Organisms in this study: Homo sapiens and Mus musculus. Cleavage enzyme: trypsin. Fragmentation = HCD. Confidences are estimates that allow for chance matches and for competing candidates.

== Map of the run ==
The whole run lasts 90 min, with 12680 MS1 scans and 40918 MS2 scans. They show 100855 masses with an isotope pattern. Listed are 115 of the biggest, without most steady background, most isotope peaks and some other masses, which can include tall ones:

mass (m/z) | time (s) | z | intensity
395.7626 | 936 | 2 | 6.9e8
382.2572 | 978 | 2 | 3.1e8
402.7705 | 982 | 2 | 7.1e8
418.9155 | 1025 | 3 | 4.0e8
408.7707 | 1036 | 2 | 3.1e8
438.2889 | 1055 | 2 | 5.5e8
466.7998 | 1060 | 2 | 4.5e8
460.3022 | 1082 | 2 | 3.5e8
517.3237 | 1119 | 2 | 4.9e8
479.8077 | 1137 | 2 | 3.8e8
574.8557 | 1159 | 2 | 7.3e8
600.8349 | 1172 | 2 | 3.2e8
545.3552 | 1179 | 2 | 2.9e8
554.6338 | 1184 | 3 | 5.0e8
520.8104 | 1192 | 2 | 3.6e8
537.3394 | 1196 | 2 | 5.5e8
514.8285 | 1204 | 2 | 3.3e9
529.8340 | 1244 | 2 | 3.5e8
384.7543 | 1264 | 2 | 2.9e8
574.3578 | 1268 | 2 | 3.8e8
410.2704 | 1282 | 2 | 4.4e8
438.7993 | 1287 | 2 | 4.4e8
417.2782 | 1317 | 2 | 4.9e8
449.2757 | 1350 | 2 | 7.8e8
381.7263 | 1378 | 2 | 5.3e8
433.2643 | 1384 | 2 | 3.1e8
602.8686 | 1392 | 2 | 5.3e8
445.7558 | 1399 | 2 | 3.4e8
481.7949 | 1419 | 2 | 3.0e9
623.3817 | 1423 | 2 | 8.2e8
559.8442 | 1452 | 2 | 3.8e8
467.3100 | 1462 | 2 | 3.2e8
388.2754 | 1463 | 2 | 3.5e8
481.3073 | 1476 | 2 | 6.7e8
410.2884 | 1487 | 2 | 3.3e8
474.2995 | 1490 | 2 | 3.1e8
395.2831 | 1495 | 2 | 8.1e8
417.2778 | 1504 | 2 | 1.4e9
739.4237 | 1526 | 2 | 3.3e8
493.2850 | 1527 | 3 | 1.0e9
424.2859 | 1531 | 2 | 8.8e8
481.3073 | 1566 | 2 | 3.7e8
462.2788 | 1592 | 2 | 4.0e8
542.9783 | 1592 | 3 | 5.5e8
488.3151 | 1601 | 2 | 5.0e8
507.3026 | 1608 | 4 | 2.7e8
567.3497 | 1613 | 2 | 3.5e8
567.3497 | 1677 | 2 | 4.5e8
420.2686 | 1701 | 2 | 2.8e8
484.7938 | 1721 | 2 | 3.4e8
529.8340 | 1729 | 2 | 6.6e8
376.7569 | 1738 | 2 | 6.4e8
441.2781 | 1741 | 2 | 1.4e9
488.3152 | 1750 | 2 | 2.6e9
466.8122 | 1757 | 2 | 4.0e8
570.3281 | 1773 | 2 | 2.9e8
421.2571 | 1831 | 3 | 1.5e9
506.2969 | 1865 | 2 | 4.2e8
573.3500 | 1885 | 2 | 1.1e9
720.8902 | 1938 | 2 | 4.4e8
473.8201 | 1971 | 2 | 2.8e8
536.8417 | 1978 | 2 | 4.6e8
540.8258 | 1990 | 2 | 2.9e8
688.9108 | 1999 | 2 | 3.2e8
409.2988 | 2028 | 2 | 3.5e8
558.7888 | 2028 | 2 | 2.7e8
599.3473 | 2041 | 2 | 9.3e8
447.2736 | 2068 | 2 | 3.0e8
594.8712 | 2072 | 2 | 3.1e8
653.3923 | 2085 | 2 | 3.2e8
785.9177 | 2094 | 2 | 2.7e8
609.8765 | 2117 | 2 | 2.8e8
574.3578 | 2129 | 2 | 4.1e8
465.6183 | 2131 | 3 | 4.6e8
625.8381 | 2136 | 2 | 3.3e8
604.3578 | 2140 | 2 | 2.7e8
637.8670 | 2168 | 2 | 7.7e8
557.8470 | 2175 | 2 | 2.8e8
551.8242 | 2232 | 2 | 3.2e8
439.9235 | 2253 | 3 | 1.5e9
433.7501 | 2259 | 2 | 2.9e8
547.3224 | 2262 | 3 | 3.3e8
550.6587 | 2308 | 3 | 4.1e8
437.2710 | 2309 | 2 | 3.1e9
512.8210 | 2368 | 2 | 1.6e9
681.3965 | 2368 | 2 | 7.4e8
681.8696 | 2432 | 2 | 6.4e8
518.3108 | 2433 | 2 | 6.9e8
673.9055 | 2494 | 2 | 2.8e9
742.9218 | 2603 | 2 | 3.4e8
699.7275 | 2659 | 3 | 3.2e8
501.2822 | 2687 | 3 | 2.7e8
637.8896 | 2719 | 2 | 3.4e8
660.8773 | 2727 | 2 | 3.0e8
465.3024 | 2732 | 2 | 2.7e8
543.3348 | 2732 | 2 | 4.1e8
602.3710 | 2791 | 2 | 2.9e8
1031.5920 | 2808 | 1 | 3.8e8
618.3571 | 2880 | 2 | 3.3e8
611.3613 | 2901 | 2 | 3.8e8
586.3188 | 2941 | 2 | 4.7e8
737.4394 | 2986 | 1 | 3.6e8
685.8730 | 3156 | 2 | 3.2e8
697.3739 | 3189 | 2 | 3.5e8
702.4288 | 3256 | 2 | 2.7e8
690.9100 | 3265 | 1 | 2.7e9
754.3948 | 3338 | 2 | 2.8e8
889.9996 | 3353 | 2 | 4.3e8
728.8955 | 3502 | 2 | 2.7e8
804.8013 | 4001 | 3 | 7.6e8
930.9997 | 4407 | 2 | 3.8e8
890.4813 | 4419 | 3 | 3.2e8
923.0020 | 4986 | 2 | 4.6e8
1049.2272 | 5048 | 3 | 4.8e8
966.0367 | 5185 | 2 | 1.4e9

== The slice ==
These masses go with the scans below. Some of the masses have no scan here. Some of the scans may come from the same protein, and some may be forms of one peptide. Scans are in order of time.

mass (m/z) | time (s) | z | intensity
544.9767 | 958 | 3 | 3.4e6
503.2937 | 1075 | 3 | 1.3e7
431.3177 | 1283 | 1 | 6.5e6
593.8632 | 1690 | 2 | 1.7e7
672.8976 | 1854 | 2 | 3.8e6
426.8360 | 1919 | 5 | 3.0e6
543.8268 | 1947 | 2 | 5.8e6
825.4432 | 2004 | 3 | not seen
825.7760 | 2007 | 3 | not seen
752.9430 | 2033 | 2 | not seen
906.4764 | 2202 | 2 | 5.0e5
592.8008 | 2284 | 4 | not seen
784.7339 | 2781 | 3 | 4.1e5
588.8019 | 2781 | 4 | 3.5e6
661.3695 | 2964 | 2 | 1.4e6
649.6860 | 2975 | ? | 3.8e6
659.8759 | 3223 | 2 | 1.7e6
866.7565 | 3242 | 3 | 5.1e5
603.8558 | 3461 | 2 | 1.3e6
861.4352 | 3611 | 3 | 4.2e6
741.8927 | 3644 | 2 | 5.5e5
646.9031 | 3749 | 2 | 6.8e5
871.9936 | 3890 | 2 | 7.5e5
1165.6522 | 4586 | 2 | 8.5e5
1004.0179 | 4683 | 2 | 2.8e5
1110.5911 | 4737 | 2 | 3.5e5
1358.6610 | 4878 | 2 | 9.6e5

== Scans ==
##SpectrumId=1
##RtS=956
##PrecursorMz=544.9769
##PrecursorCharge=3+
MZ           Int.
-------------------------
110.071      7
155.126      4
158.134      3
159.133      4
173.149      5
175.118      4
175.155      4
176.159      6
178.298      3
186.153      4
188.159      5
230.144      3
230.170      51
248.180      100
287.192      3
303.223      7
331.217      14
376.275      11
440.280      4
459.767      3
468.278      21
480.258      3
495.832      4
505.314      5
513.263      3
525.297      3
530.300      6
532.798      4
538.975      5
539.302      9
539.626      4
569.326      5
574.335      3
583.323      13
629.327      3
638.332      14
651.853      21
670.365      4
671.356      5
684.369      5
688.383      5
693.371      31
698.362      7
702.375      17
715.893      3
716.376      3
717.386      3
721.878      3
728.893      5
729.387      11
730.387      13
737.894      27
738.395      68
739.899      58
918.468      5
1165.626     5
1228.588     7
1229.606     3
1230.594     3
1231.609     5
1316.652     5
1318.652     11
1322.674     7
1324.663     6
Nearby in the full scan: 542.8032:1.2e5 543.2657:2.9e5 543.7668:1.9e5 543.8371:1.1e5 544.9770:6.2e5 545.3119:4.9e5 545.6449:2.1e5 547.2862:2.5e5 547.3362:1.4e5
Peptide: no confident match

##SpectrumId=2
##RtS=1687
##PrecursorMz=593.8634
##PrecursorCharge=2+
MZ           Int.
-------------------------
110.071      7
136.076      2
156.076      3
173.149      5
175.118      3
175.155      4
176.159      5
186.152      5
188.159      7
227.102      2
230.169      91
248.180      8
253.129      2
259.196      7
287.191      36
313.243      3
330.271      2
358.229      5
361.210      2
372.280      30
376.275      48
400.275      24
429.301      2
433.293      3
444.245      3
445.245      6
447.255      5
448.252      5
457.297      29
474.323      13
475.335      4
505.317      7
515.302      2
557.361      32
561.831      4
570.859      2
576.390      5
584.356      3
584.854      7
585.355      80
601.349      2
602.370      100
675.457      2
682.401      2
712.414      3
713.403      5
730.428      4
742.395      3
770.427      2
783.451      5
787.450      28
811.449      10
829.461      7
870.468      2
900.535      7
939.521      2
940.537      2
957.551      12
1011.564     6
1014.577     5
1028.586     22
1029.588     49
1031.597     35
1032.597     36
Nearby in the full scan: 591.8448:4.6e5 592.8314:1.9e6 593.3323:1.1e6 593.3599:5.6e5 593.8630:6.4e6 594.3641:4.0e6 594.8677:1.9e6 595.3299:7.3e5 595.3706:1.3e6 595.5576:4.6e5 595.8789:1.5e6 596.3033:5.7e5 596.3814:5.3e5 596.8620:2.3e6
Peptide: [TMT6plex]-GIGQPEK[TMT6plex]
Conf.: firm
Peak annotations:
602.37	y3
230.17	tag ion
585.36	b4
376.28	y1
287.19	b1
557.36	a4
372.28	a2
457.30	b3
787.45	y5
400.28	b2
811.45	b6
259.20	a1
505.32	y2
584.85	prec-H2O²⁺
900.54	y6
783.45	a6
713.40	y4-NH3
730.43	y4
712.41	y4-H2O
584.36	y3-H2O
429.30	a3
770.43	y5-NH3
227.10	internal PE
682.40	b5

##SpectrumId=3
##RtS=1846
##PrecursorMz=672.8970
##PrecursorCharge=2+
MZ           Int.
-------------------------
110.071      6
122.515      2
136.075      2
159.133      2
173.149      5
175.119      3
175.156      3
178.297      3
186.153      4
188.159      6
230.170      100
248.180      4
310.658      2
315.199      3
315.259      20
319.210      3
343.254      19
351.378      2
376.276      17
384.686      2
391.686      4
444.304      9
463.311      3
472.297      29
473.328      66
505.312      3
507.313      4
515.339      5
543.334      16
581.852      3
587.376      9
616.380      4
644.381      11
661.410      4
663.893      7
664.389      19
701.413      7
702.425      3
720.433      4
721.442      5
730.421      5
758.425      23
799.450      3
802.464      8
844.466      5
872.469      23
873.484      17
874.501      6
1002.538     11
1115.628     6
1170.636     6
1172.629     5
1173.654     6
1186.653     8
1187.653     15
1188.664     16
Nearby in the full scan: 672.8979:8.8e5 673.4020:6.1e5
Peptide: [TMT6plex]-LEATNNPK[TMT6plex]
Conf.: firm
Peak annotations:
230.17	tag ion
473.33	y2
472.30	b2
758.43	b5
872.47	b6
315.26	a1
343.25	b1
664.39	prec-NH3²⁺
376.28	y1
543.33	b3
1002.54	y7
644.38	b4
587.38	y3
444.30	a2
802.46	y5
663.89	prec-H2O²⁺
701.41	y4
515.34	a3

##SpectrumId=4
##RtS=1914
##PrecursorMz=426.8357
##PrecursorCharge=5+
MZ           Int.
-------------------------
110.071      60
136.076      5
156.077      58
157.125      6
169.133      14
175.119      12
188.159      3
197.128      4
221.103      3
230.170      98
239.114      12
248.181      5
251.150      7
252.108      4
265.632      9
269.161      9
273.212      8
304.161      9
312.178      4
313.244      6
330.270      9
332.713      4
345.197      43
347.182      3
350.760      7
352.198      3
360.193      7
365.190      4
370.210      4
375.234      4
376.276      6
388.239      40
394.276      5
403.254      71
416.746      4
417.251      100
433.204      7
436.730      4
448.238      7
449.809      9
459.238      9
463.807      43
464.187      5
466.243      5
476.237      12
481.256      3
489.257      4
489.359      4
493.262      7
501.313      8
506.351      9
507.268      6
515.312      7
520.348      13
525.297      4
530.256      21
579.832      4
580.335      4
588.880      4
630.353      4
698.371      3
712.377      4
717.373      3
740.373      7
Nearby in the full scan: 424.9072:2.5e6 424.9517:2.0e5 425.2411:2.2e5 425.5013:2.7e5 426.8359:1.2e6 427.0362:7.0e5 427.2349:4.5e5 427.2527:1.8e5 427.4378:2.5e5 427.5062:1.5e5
Peptide: [TMT6plex]-DMK[TMT6plex]PVETHNLHTLH
Conf.: firm
Peak annotations:
417.25	b3²⁺
230.17	tag ion
110.07	H immonium
156.08	y1
345.20	b1
476.24	b2
269.16	y2
448.24	a2
515.31	b5²⁺
251.15	y2-H2O
507.27	y4
466.24	internal THNL
365.19	internal HNL
489.26	y4-H2O
580.34	b6²⁺ iso1
370.21	y3
630.35	b7²⁺
579.83	b6²⁺
352.20	y3-H2O
717.37	y6-NH3

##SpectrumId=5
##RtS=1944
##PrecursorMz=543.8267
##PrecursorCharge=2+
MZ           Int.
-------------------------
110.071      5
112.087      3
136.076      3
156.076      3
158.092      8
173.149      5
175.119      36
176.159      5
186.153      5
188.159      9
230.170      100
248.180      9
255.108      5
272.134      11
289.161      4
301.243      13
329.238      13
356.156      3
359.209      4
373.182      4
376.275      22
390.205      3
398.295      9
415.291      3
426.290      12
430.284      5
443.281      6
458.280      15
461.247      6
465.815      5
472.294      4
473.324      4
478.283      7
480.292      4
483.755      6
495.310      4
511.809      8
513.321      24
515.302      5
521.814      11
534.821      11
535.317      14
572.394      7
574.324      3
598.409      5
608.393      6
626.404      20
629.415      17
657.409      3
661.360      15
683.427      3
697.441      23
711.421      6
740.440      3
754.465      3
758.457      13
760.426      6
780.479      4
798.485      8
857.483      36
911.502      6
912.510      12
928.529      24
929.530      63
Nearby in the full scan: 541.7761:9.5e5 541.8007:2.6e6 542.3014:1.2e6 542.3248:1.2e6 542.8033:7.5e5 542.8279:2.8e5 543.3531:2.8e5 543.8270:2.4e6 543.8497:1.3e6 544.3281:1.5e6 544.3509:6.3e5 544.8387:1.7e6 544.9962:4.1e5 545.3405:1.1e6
Peptide: [TMT6plex]-PVSIATNR
Conf.: firm
Peak annotations:
230.17	tag ion
175.12	y1
513.32	b3
697.44	b5
626.40	b4
661.36	y6
535.32	prec-NH3²⁺
426.29	b2
534.82	prec-H2O²⁺
272.13	y2-NH3
398.30	a2
798.49	b6
158.09	y1-NH3
760.43	y7
461.25	y4
608.39	b4-H2O
598.41	a4
495.31	b3-H2O
373.18	y3-NH3
780.48	b6-H2O
289.16	y2
574.32	y5
112.09	R-NH3 immonium
390.21	y3

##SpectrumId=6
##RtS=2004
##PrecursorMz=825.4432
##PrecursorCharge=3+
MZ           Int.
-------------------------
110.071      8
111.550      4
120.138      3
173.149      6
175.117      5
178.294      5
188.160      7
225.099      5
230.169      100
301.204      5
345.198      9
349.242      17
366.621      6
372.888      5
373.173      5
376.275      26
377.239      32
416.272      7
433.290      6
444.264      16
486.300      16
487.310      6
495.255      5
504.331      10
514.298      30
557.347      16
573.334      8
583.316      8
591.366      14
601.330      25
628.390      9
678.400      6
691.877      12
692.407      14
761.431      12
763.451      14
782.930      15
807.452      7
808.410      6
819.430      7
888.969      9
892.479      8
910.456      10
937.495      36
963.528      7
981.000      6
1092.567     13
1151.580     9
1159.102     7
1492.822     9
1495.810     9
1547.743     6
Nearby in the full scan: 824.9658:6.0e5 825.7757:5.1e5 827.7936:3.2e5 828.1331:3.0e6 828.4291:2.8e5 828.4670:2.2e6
Peptide: [TMT6plex]-FHSPPDK[TMT6plex]DEAEATSQK[TMT6plex]
Conf.: firm
Peak annotations:
230.17	tag ion
937.50	y13²⁺
377.24	b1
514.30	b2
376.28	y1
601.33	b3
349.24	a1
486.30	a2
782.93	y10²⁺
591.37	y3
763.45	y5
692.41	y4
1092.57	y8
691.88	b8²⁺
504.33	y2
910.46	b6
888.97	y12²⁺
583.32	b3-H2O
892.48	y6
573.33	a3
110.07	H immonium
963.53	y7
819.43	prec-H2O³⁺
487.31	y2-NH3
981.00	y14²⁺
373.17	internal AEAT
225.10	internal HS

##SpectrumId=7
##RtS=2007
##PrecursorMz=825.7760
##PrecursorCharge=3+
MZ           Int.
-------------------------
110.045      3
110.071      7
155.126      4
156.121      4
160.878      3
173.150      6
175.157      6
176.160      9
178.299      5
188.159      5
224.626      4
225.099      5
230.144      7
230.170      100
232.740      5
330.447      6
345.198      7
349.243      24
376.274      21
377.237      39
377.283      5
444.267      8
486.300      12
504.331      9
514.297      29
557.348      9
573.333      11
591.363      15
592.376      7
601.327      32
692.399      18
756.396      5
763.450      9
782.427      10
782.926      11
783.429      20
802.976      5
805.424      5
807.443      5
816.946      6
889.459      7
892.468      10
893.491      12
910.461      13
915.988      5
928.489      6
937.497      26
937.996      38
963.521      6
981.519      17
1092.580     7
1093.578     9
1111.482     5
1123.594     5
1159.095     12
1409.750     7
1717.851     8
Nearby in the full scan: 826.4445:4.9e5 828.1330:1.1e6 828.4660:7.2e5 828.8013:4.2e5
Peptide: [TMT6plex]-FHSPPDK[TMT6plex]DEAEATSQK[TMT6plex] via the M+1 peak
Conf.: firm
Peak annotations:
230.17	tag ion
377.24	b1
938.00	y13²⁺ iso1
601.33	b3
514.30	b2
937.50	y13²⁺
349.24	a1
376.27	y1
783.43	y10²⁺ iso1
591.36	y3
910.46	b6
486.30	a2
573.33	a3
782.93	y10²⁺
782.43	internal PPDK[TMT6plex]D
504.33	y2
763.45	y5
1093.58	y8 iso1
1092.58	y8
110.07	H immonium
963.52	y7
928.49	y13-H2O²⁺
756.40	b9²⁺
225.10	internal HS

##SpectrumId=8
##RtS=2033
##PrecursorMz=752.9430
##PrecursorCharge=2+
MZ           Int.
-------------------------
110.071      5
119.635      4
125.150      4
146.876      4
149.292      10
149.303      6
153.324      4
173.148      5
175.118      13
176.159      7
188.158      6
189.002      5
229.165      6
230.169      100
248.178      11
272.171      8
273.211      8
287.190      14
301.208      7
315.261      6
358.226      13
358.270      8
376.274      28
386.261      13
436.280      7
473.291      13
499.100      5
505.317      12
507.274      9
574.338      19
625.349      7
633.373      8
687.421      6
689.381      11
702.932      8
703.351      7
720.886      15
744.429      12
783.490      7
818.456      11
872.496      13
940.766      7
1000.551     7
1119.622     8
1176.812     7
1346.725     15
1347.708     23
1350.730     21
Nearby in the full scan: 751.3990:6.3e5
Peptide: [TMT6plex]-GVSTLGQQEK[TMT6plex]
Conf.: firm
Peak annotations:
230.17	tag ion
376.27	y1
574.34	b4
287.19	b1
473.29	b3
872.50	b7
386.26	b2
505.32	y2
744.43	prec-NH3²⁺
818.46	y5
1119.62	y8
633.37	y3
1000.55	b8
687.42	b5

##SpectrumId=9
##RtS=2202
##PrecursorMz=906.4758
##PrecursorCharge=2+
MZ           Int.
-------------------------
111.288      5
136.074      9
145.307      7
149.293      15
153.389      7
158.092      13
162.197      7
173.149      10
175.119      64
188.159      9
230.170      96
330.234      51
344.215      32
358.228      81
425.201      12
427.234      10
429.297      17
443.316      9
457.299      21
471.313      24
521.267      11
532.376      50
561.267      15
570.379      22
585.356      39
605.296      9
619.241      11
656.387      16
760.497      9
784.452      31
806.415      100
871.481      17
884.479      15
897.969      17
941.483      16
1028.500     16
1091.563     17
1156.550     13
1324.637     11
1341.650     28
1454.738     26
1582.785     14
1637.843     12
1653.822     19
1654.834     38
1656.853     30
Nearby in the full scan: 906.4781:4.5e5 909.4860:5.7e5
Peptide: [TMT6plex]-QLNAQSYGVTSSTAR
Conf.: firm
Peak annotations:
230.17	tag ion
358.23	b1
175.12	y1
330.23	a1
585.36	b3
784.45	b5
1341.65	y13
1454.74	y14
471.31	b2
1091.56	b8
897.97	prec-NH3²⁺
871.48	b6
656.39	b4
1028.50	y10
158.09	y1-NH3
1156.55	y11
1637.84	b14
521.27	y5
605.30	y6-NH3
443.32	a2
136.07	Y immonium

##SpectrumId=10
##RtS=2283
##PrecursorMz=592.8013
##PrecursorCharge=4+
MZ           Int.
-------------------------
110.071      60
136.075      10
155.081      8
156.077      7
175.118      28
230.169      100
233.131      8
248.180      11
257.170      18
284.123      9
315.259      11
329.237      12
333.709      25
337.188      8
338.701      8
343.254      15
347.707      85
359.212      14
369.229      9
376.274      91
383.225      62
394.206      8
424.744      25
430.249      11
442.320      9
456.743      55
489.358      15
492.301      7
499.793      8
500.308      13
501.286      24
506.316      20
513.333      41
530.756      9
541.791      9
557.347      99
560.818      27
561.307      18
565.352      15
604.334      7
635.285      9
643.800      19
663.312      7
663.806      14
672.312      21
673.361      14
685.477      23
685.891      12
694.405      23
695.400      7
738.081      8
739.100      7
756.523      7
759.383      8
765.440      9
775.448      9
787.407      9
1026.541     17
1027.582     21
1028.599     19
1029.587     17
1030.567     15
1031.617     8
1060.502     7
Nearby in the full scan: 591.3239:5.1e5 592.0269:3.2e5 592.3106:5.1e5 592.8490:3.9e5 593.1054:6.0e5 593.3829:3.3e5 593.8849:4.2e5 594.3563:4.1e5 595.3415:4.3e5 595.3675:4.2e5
Peptide: [TMT6plex]-VLDHAM[Oxidation]IGPEGTDNC[Carbamidomethyl]HK[TMT6plex]
Conf.: firm
Peak annotations:
230.17	tag ion
557.35	b3
376.27	y1
347.71	b4²⁺
383.23	b5²⁺
110.07	H immonium
456.74	b6²⁺
513.33	y2
694.41	b4
672.31	y10²⁺
643.80	y9²⁺
257.17	y2²⁺
673.36	y3
329.24	b1
442.32	b2
787.41	y4
765.44	b5
530.76	y7²⁺
284.12	internal GPE
541.79	b8²⁺
635.29	y9-NH3²⁺
394.21	y4²⁺
338.70	b4-H2O²⁺
155.08	internal GP
337.19	y3²⁺
1060.50	y7
663.31	y10-H2O²⁺

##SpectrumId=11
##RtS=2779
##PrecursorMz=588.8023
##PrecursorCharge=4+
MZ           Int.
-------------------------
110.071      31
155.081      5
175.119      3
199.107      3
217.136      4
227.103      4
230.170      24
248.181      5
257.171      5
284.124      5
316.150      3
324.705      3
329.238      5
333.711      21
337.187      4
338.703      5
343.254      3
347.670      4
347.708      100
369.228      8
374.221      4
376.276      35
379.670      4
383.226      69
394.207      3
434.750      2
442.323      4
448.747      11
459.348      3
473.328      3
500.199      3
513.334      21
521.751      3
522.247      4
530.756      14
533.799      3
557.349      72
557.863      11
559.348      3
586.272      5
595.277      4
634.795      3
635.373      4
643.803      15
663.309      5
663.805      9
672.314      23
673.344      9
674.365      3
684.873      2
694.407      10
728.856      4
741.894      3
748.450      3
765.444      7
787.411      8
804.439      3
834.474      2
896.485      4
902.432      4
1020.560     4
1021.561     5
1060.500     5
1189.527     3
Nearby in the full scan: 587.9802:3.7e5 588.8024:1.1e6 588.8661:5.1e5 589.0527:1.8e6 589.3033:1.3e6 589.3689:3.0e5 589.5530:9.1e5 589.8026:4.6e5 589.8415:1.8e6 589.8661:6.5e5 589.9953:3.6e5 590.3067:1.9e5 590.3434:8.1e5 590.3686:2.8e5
Compared with scan 10, this peptide measures about 16.00 Da lighter. Shared peaks include that scan's y2²⁺, y3²⁺, y4, y4²⁺, y7, y7²⁺, y9²⁺ and y10²⁺. Shifted by that mass, divided by the ion's charge: scan 10's b6²⁺ to 448.75, b8²⁺ to 533.80.
Peptide: [TMT6plex]-VLDHAMIGPEGTDNC[Carbamidomethyl]HK[TMT6plex]
Conf.: firm
Peak annotations:
347.71	b4²⁺
557.35	b3
383.23	b5²⁺
376.28	y1
110.07	H immonium
230.17	tag ion
672.31	y10²⁺
513.33	y2
643.80	y9²⁺
530.76	y7²⁺
448.75	b6²⁺
694.41	b4
663.81	y10-NH3²⁺
787.41	y4
765.44	b5
338.70	b4-H2O²⁺
663.31	y10-H2O²⁺
284.12	internal GPE
155.08	internal GP
1060.50	y7
257.17	y2²⁺
586.27	y8-H2O²⁺
329.24	b1
728.86	y11²⁺
595.28	y8²⁺
442.32	b2
902.43	y5
337.19	y3²⁺
227.10	internal PE
896.49	b6
374.22	b5-H2O²⁺
522.25	y7-NH3²⁺
394.21	y4²⁺
521.75	y7-H2O²⁺
199.11	internal PE-CO
500.20	internal PEGTD
634.80	y9-H2O²⁺
533.80	b8²⁺

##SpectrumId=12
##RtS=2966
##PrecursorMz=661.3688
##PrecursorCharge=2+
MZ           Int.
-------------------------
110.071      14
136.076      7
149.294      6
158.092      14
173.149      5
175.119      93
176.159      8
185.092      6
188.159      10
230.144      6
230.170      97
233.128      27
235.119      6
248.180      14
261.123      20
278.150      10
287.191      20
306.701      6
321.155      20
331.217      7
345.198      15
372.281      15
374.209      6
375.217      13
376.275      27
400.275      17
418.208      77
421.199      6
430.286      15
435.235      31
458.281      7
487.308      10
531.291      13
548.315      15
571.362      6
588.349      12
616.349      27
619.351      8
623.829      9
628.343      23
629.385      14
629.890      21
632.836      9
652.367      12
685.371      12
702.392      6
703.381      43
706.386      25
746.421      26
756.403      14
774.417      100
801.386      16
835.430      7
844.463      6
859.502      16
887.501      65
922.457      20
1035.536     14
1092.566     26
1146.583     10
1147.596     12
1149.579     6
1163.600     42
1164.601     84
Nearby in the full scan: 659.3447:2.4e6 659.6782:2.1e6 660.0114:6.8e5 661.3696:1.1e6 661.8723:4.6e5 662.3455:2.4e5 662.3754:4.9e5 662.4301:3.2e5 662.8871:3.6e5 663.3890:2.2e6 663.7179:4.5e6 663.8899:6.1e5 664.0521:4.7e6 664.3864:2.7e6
Peptide: [TMT6plex]-GLSQ[Deamidated]SALPYR
Conf.: firm
Peak annotations:
774.42	b6
230.17	tag ion
175.12	y1
418.21	y3-NH3
887.50	b7
703.38	b5
435.24	y3
616.35	b4
233.13	internal PY-CO
746.42	a6
706.39	y6
922.46	y8
287.19	b1
321.16	y2-NH3
261.12	internal PY
400.28	b2
859.50	a7
548.32	y4
372.28	a2
158.09	y1-NH3
756.40	b6-H2O
1035.54	y9
531.29	y4-NH3
652.37	prec-H2O²⁺
685.37	b5-H2O
487.31	b3
619.35	y5
835.43	y7
136.08	Y immonium
374.21	internal LPY

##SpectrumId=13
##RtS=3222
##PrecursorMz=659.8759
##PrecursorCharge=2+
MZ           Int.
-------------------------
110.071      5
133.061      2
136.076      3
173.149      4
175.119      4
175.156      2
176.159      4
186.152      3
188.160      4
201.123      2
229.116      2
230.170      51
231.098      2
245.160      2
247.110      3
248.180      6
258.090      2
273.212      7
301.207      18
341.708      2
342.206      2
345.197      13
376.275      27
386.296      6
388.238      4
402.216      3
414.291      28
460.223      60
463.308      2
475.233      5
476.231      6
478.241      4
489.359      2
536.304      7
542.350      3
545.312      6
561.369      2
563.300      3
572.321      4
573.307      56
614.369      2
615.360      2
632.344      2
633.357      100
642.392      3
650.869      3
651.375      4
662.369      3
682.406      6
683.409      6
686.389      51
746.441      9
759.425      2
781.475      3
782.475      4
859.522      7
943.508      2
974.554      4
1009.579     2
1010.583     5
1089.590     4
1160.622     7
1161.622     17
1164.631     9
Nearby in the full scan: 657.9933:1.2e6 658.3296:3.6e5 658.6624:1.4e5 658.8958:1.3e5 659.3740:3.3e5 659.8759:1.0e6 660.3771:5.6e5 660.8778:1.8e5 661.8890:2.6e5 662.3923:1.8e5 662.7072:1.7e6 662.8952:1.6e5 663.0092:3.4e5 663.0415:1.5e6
Peptide: [TMT6plex]-DDLIPC[Carbamidomethyl]K[TMT6plex]
Conf.: firm
Peak annotations:
633.36	y3
460.22	b2
573.31	b3
686.39	b4
230.17	tag ion
376.28	y1
345.20	b1
746.44	y4
859.52	y5
536.30	y2
545.31	a3
651.38	prec-H2O²⁺ iso1
974.55	y6
650.87	prec-H2O²⁺
201.12	internal DL-CO
258.09	internal PC[Carbamidomethyl]
229.12	internal DL

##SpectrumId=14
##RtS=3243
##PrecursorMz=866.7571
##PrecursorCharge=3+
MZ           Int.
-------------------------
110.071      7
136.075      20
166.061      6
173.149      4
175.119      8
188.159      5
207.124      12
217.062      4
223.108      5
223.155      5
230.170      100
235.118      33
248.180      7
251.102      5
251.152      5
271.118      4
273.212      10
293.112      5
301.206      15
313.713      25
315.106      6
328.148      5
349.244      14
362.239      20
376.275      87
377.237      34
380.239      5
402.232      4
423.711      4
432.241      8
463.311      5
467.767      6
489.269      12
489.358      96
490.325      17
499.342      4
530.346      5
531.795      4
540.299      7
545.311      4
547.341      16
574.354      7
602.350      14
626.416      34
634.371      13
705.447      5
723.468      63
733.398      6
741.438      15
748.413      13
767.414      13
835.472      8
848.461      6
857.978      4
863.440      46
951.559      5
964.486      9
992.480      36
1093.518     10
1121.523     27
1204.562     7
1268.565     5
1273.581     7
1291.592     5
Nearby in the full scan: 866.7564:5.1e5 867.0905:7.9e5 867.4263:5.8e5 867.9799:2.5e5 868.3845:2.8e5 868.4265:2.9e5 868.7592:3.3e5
Peptide: [TMT6plex]-FLGSNDEEM[Oxidation]SYENNPHIK[TMT6plex]
Conf.: firm
Peak annotations:
230.17	tag ion
489.36	y2
376.28	y1
723.47	y4
863.44	b6
992.48	b7
626.42	y3
377.24	b1
235.12	internal PH
1121.52	b8
313.71	y3²⁺
362.24	y4²⁺
136.08	Y immonium
490.33	b2
547.34	b3
349.24	a1
748.41	b5
634.37	b4
207.12	internal PH-CO
964.49	a7
1204.56	b9-CH4SO
110.07	H immonium
467.77	y6-NH3²⁺
1291.59	b10-CH4SO
251.15	internal HI
951.56	y6
251.10	internal SY
223.11	internal SY-CO
1268.57	b9
223.16	internal HI-CO
293.11	internal YE
531.80	y7-H2O²⁺

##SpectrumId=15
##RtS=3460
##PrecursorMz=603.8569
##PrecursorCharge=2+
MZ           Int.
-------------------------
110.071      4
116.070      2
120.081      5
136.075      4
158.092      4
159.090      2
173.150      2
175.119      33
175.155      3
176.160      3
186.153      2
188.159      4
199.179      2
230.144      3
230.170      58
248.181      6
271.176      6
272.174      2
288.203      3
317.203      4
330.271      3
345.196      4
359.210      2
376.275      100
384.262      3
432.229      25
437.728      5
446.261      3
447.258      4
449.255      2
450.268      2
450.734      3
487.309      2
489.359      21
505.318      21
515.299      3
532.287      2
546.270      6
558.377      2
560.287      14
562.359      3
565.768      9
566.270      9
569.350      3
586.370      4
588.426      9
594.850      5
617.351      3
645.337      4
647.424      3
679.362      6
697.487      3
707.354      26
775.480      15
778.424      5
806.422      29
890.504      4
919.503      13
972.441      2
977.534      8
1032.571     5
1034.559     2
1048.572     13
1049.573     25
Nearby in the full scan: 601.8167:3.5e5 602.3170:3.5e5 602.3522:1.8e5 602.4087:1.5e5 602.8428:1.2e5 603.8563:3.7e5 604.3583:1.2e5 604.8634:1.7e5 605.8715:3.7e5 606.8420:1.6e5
Peptide: [TMT6plex]-SDQFVIIR
Conf.: firm
Peak annotations:
230.17	tag ion
175.12	y1
806.42	b5
707.35	b4
432.23	b2
775.48	y6
560.29	b3
919.50	b6
271.18	y2-NH3
679.36	a4
594.85	prec-H2O²⁺
120.08	F immonium
778.42	a5
890.50	y7
158.09	y1-NH3
317.20	b1
288.20	y2
384.26	y3-NH3
647.42	y5
532.29	a3

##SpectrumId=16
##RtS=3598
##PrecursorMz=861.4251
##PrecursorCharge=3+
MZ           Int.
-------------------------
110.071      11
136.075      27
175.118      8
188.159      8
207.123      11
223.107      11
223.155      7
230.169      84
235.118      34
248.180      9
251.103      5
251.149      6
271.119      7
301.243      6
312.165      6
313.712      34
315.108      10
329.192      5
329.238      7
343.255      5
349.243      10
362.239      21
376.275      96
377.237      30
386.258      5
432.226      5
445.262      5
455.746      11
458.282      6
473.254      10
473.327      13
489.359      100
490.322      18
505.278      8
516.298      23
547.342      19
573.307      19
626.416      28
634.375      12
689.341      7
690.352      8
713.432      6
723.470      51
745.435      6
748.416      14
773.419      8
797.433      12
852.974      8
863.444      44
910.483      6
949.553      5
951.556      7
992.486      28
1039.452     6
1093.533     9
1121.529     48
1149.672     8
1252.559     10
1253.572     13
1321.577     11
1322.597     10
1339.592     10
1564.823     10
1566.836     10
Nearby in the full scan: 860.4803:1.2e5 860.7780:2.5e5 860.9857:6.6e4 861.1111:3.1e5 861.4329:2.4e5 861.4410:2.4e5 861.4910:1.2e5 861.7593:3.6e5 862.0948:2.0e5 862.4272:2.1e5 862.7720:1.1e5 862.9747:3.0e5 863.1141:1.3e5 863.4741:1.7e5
Relative to scan 14, the neutral mass is about 16.00 Da lighter. Recurring here: that scan's b8, y1, y2, y3, y3²⁺, y4, y4²⁺ and y6. Shifted by that mass: that scan's b9 to 1252.56.
Peptide: [TMT6plex]-FLGSNDEEMSYENNPHIK[TMT6plex]
Conf.: firm
Peak annotations:
489.36	y2
376.28	y1
230.17	tag ion
723.47	y4
1121.53	b8
863.44	b6
235.12	internal PH
313.71	y3²⁺
377.24	b1
992.49	b7
626.42	y3
136.08	Y immonium
362.24	y4²⁺
547.34	b3
490.32	b2
748.42	b5
1253.57	b9 iso1
634.38	b4
223.11	internal SY-CO
207.12	internal PH-CO
110.07	H immonium
349.24	a1
1339.59	b10
1252.56	b9
1093.53	a8
951.56	y6
223.16	internal HI-CO
251.15	internal HI
251.10	internal SY

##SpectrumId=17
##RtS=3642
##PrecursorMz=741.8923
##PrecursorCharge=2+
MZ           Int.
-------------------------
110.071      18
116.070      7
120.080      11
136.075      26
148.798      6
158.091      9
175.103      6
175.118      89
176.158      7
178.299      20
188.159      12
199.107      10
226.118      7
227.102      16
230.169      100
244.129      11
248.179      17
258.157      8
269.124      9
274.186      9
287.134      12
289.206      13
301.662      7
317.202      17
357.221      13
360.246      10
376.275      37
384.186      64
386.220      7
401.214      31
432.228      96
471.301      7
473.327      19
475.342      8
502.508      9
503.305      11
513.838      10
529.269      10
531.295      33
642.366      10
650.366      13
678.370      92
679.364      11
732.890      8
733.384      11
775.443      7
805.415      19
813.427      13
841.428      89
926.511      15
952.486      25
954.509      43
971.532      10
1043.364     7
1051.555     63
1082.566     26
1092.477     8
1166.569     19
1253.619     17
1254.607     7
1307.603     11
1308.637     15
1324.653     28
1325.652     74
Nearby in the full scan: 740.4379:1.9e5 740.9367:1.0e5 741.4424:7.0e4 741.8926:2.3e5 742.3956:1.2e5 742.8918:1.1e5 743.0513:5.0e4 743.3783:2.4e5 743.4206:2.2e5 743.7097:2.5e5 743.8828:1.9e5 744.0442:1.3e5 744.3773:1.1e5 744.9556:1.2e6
Peptide: [TMT6plex]-SDVFYLQPER
Conf.: firm
Peak annotations:
230.17	tag ion
432.23	b2
678.37	b4
841.43	b5
175.12	y1
384.19	y3-NH3
1051.56	y8
954.51	b6
531.30	b3
401.21	y3
136.08	Y immonium
1082.57	b7
952.49	y7
1166.57	y9
805.42	y6
317.20	b1
227.10	internal PE
926.51	a6
289.21	a1
650.37	a4
813.43	a5
287.13	y2-NH3
503.31	a3
733.38	prec-NH3²⁺
120.08	F immonium
529.27	y4
199.11	internal PE-CO
158.09	y1-NH3
732.89	prec-H2O²⁺
226.12	internal QP

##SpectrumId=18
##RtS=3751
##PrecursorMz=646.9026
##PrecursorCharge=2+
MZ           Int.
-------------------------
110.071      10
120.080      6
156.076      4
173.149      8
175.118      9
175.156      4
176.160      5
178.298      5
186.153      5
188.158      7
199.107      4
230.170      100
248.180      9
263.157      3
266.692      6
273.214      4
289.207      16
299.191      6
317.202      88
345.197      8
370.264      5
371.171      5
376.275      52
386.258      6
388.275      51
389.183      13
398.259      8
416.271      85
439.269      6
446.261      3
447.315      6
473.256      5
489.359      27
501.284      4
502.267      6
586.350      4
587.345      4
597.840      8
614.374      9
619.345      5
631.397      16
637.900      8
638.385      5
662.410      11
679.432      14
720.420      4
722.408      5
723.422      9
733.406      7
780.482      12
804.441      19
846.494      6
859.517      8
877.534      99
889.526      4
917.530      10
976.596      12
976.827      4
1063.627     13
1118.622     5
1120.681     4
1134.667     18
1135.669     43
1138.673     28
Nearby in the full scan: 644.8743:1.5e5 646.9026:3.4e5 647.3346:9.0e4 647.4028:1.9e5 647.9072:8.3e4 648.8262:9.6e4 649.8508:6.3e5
Peptide: [TMT6plex]-SVPTW[Trp->Kynurenin]LK[TMT6plex]
Conf.: good
Peak annotations:
230.17	tag ion
877.53	y5
317.20	b1
416.27	b2
376.28	y1
388.28	a2
489.36	y2
804.44	b5
289.21	a1
679.43	y3
389.18	internal PTW[Trp->Kynurenin]
780.48	y4
976.60	y6
662.41	y3-NH3
917.53	b6
614.37	b4
398.26	b2-H2O
859.52	y5-H2O
637.90	prec-H2O²⁺
502.27	internal PTW[Trp->Kynurenin]L
439.27	y5²⁺
371.17	internal PTW[Trp->Kynurenin]-H2O
638.39	prec-NH3²⁺
199.11	internal PT

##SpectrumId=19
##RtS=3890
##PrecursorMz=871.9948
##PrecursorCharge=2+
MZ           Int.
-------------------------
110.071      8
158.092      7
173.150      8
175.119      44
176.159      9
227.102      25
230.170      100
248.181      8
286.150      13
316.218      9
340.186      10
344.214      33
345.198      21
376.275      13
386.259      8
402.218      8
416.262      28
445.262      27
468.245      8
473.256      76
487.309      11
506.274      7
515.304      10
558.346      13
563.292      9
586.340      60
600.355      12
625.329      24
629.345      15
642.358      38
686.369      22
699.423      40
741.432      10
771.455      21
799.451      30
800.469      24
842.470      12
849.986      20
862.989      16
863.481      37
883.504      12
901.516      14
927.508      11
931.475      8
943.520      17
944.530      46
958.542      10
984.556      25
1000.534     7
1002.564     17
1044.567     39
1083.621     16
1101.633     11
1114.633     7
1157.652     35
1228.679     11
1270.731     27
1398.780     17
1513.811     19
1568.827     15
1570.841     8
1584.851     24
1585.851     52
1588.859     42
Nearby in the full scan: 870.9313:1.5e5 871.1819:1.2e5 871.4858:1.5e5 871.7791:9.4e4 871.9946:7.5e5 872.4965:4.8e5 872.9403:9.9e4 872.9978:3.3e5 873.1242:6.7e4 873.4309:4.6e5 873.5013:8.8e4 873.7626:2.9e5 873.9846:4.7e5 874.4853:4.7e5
Peptide: [TMT6plex]-DLGAIVYC[Trioxidation]VGVK[TMT6plex]
Conf.: tentative
Peak annotations:
230.17	tag ion
473.26	y6²⁺
586.34	b4
699.42	b5
1044.57	y7
863.48	prec-NH3²⁺
1157.65	y8
345.20	b1
1398.78	y11
862.99	prec-H2O²⁺
376.28	y1
558.35	a4
1228.68	y9
487.31	a3
515.30	b3

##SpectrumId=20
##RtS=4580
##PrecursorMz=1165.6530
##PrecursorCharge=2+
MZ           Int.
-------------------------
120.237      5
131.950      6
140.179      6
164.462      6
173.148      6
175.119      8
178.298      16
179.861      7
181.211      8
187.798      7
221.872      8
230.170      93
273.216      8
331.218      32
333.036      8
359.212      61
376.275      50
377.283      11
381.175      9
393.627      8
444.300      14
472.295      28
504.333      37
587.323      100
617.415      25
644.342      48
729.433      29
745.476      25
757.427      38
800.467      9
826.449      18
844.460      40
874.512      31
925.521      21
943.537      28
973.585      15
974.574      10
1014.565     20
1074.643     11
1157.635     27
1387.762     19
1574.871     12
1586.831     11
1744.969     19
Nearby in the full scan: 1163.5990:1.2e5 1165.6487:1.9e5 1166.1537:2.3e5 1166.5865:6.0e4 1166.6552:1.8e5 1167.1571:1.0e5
Peptide: [TMT6plex]-EIN[Deamidated]GISVANQTVEQLQK[TMT6plex]
Conf.: firm
Peak annotations:
587.32	b3
230.17	tag ion
359.21	b1
376.28	y1
644.34	b4
844.46	b6
757.43	b5
504.33	y2
331.22	a1
874.51	y5
729.43	a5
472.30	b2
745.48	y4
617.42	y3
925.52	b7-H2O
1014.57	b8
1387.76	y10
826.45	b6-H2O
973.59	y6
444.30	a2
1074.64	y7

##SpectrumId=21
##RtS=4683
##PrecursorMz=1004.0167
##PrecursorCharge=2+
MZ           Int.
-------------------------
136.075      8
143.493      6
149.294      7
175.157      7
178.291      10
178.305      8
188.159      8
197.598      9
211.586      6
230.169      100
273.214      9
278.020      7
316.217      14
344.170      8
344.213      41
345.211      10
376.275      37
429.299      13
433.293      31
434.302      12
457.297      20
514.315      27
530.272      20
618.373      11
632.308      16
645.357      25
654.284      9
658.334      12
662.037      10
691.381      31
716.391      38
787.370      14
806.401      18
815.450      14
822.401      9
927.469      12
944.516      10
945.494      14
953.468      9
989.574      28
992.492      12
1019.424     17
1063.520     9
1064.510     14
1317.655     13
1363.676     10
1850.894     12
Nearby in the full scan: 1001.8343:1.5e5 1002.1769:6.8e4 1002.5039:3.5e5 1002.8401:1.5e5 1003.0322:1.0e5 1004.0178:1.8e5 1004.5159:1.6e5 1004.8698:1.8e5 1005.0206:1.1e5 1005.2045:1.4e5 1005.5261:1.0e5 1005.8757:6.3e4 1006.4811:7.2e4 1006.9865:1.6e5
Peptide: [TMT6plex]-NLGMAVEAWDEEGK[TMT6plex]
Conf.: firm
Peak annotations:
230.17	tag ion
344.21	b1
716.39	b5
376.28	y1
691.38	y4
433.29	y2
514.32	b3
645.36	b4
457.30	b2
806.40	y5
316.22	a1
815.45	b6
429.30	a2
927.47	b7-NH3
992.49	y6
944.52	b7
1063.52	y7

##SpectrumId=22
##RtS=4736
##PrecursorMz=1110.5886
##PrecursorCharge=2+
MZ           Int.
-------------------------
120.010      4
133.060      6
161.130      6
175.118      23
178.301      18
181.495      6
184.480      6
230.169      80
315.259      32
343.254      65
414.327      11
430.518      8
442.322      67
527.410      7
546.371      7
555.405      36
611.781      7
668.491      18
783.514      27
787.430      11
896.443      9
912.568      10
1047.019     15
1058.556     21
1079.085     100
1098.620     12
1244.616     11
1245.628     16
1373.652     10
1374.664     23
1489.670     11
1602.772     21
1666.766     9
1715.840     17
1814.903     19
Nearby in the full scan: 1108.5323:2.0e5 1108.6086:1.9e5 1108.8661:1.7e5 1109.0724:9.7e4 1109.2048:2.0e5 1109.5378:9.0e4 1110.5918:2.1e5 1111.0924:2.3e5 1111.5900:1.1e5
Peptide: [TMT6plex]-IVILDEADSM[Oxidation]TSAAQAALR
Conf.: firm
Peak annotations:
230.17	tag ion
442.32	b2
343.25	b1
555.41	b3
315.26	a1
783.51	b5
175.12	y1
1058.56	y11-CH4SO
668.49	b4
1245.63	y13-CH4SO iso1
1098.62	b8
1244.62	y13-CH4SO
414.33	a2
787.43	y8
912.57	b6
527.41	a3

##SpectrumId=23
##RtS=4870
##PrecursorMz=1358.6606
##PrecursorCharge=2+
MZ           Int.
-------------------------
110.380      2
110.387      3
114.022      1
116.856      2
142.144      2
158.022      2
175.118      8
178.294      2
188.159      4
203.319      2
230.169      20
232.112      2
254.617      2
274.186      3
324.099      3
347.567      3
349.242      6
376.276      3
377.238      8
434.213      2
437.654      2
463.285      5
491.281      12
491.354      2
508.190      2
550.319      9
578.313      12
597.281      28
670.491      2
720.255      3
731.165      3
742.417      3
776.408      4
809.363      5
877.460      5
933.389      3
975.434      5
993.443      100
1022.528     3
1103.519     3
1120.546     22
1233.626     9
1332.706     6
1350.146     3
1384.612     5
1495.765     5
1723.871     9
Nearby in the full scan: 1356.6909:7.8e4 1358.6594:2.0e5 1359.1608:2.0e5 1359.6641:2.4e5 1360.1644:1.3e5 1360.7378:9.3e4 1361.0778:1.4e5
Peptide: [TMT6plex]-FNSPTTQDLVYIDPSPDYC[Carbamidomethyl]VR
Conf.: firm
Peak annotations:
993.44	y8
597.28	y4
1120.55	b8
230.17	tag ion
578.31	b3
491.28	b2
550.32	a3
1233.63	b9
1723.87	b13
377.24	b1
175.12	y1
349.24	a1
1332.71	b10
877.46	b6
1384.61	y11
809.36	y6
463.29	a2
1495.77	b11
975.43	y8-H2O
776.41	b5
1103.52	b8-NH3
324.10	internal YC[Carbamidomethyl]
274.19	y2
1350.15	prec-NH3²⁺
434.21	y3

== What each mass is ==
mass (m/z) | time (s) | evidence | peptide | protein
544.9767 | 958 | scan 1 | unassigned | -
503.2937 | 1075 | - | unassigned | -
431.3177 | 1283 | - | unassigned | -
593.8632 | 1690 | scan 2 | [TMT6plex]-GIGQPEK[TMT6plex] | Spryd4
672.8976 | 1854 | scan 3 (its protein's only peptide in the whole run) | [TMT6plex]-LEATNNPK[TMT6plex] | Lrrn1 (rests on one peptide)
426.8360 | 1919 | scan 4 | [TMT6plex]-DMK[TMT6plex]PVETHNLHTLH | Aacs
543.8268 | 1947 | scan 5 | [TMT6plex]-PVSIATNR | Nup153
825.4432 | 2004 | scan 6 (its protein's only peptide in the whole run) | [TMT6plex]-FHSPPDK[TMT6plex]DEAEATSQK[TMT6plex] | Xrcc1 (rests on one peptide)
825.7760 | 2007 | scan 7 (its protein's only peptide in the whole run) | [TMT6plex]-FHSPPDK[TMT6plex]DEAEATSQK[TMT6plex] via the M+1 peak | Xrcc1 (rests on one peptide)
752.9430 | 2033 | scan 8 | [TMT6plex]-GVSTLGQQEK[TMT6plex] | Nup153
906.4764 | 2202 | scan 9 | [TMT6plex]-QLNAQSYGVTSSTAR | Nup153
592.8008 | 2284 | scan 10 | [TMT6plex]-VLDHAM[Oxidation]IGPEGTDNC[Carbamidomethyl]HK[TMT6plex] | Ctnnbl1
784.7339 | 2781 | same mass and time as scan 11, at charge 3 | [TMT6plex]-VLDHAMIGPEGTDNC[Carbamidomethyl]HK[TMT6plex] | Ctnnbl1
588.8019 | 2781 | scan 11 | [TMT6plex]-VLDHAMIGPEGTDNC[Carbamidomethyl]HK[TMT6plex] | Ctnnbl1
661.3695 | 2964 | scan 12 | [TMT6plex]-GLSQ[Deamidated]SALPYR | Rps13
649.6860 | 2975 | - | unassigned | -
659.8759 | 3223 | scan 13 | [TMT6plex]-DDLIPC[Carbamidomethyl]K[TMT6plex] | Cask
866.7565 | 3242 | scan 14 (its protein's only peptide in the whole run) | [TMT6plex]-FLGSNDEEM[Oxidation]SYENNPHIK[TMT6plex] | Col11a1 (rests on one peptide)
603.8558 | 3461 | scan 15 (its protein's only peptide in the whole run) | [TMT6plex]-SDQFVIIR | Kat6a (rests on one peptide)
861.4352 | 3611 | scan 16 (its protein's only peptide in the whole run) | [TMT6plex]-FLGSNDEEMSYENNPHIK[TMT6plex] | Col11a1 (rests on one peptide)
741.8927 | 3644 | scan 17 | [TMT6plex]-SDVFYLQPER | Zmym4
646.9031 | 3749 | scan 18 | [TMT6plex]-SVPTW[Trp->Kynurenin]LK[TMT6plex] | Rps13
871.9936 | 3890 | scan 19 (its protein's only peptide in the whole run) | [TMT6plex]-DLGAIVYC[Trioxidation]VGVK[TMT6plex] (uncertain) | Antxr1, if the peptide is right (rests on one peptide)
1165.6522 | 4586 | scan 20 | [TMT6plex]-EIN[Deamidated]GISVANQTVEQLQK[TMT6plex] | Cask
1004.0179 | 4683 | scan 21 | [TMT6plex]-NLGMAVEAWDEEGK[TMT6plex] | Aacs
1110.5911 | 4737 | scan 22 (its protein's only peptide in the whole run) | [TMT6plex]-IVILDEADSM[Oxidation]TSAAQAALR | Rfc4 (rests on one peptide)
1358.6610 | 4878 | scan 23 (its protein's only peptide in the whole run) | [TMT6plex]-FNSPTTQDLVYIDPSPDYC[Carbamidomethyl]VR | Wnt5a (rests on one peptide)

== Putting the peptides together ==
- Scans 4 and 21: 2 peptides of Acetoacetyl-CoA synthetase (Aacs, Q9D2R0). These scans cover residues 392-405 and 463-476 of its 672 residues.
- Scans 5, 8 and 9: 3 peptides of Nuclear pore complex protein Nup153 (Nup153, E9Q3G8). These scans cover residues 296-310, 373-380 and 990-999 of its 1462 residues.
- Scans 12 and 18: 2 peptides of Small ribosomal subunit protein uS15 (Rps13, P62301). These scans cover residues 10-19 and 21-27 of its 151 residues.
- Scans 13 and 20: 2 peptides of Peripheral plasma membrane protein CASK (Cask, O70589). These scans cover residues 538-554 and 628-634 of its 926 residues.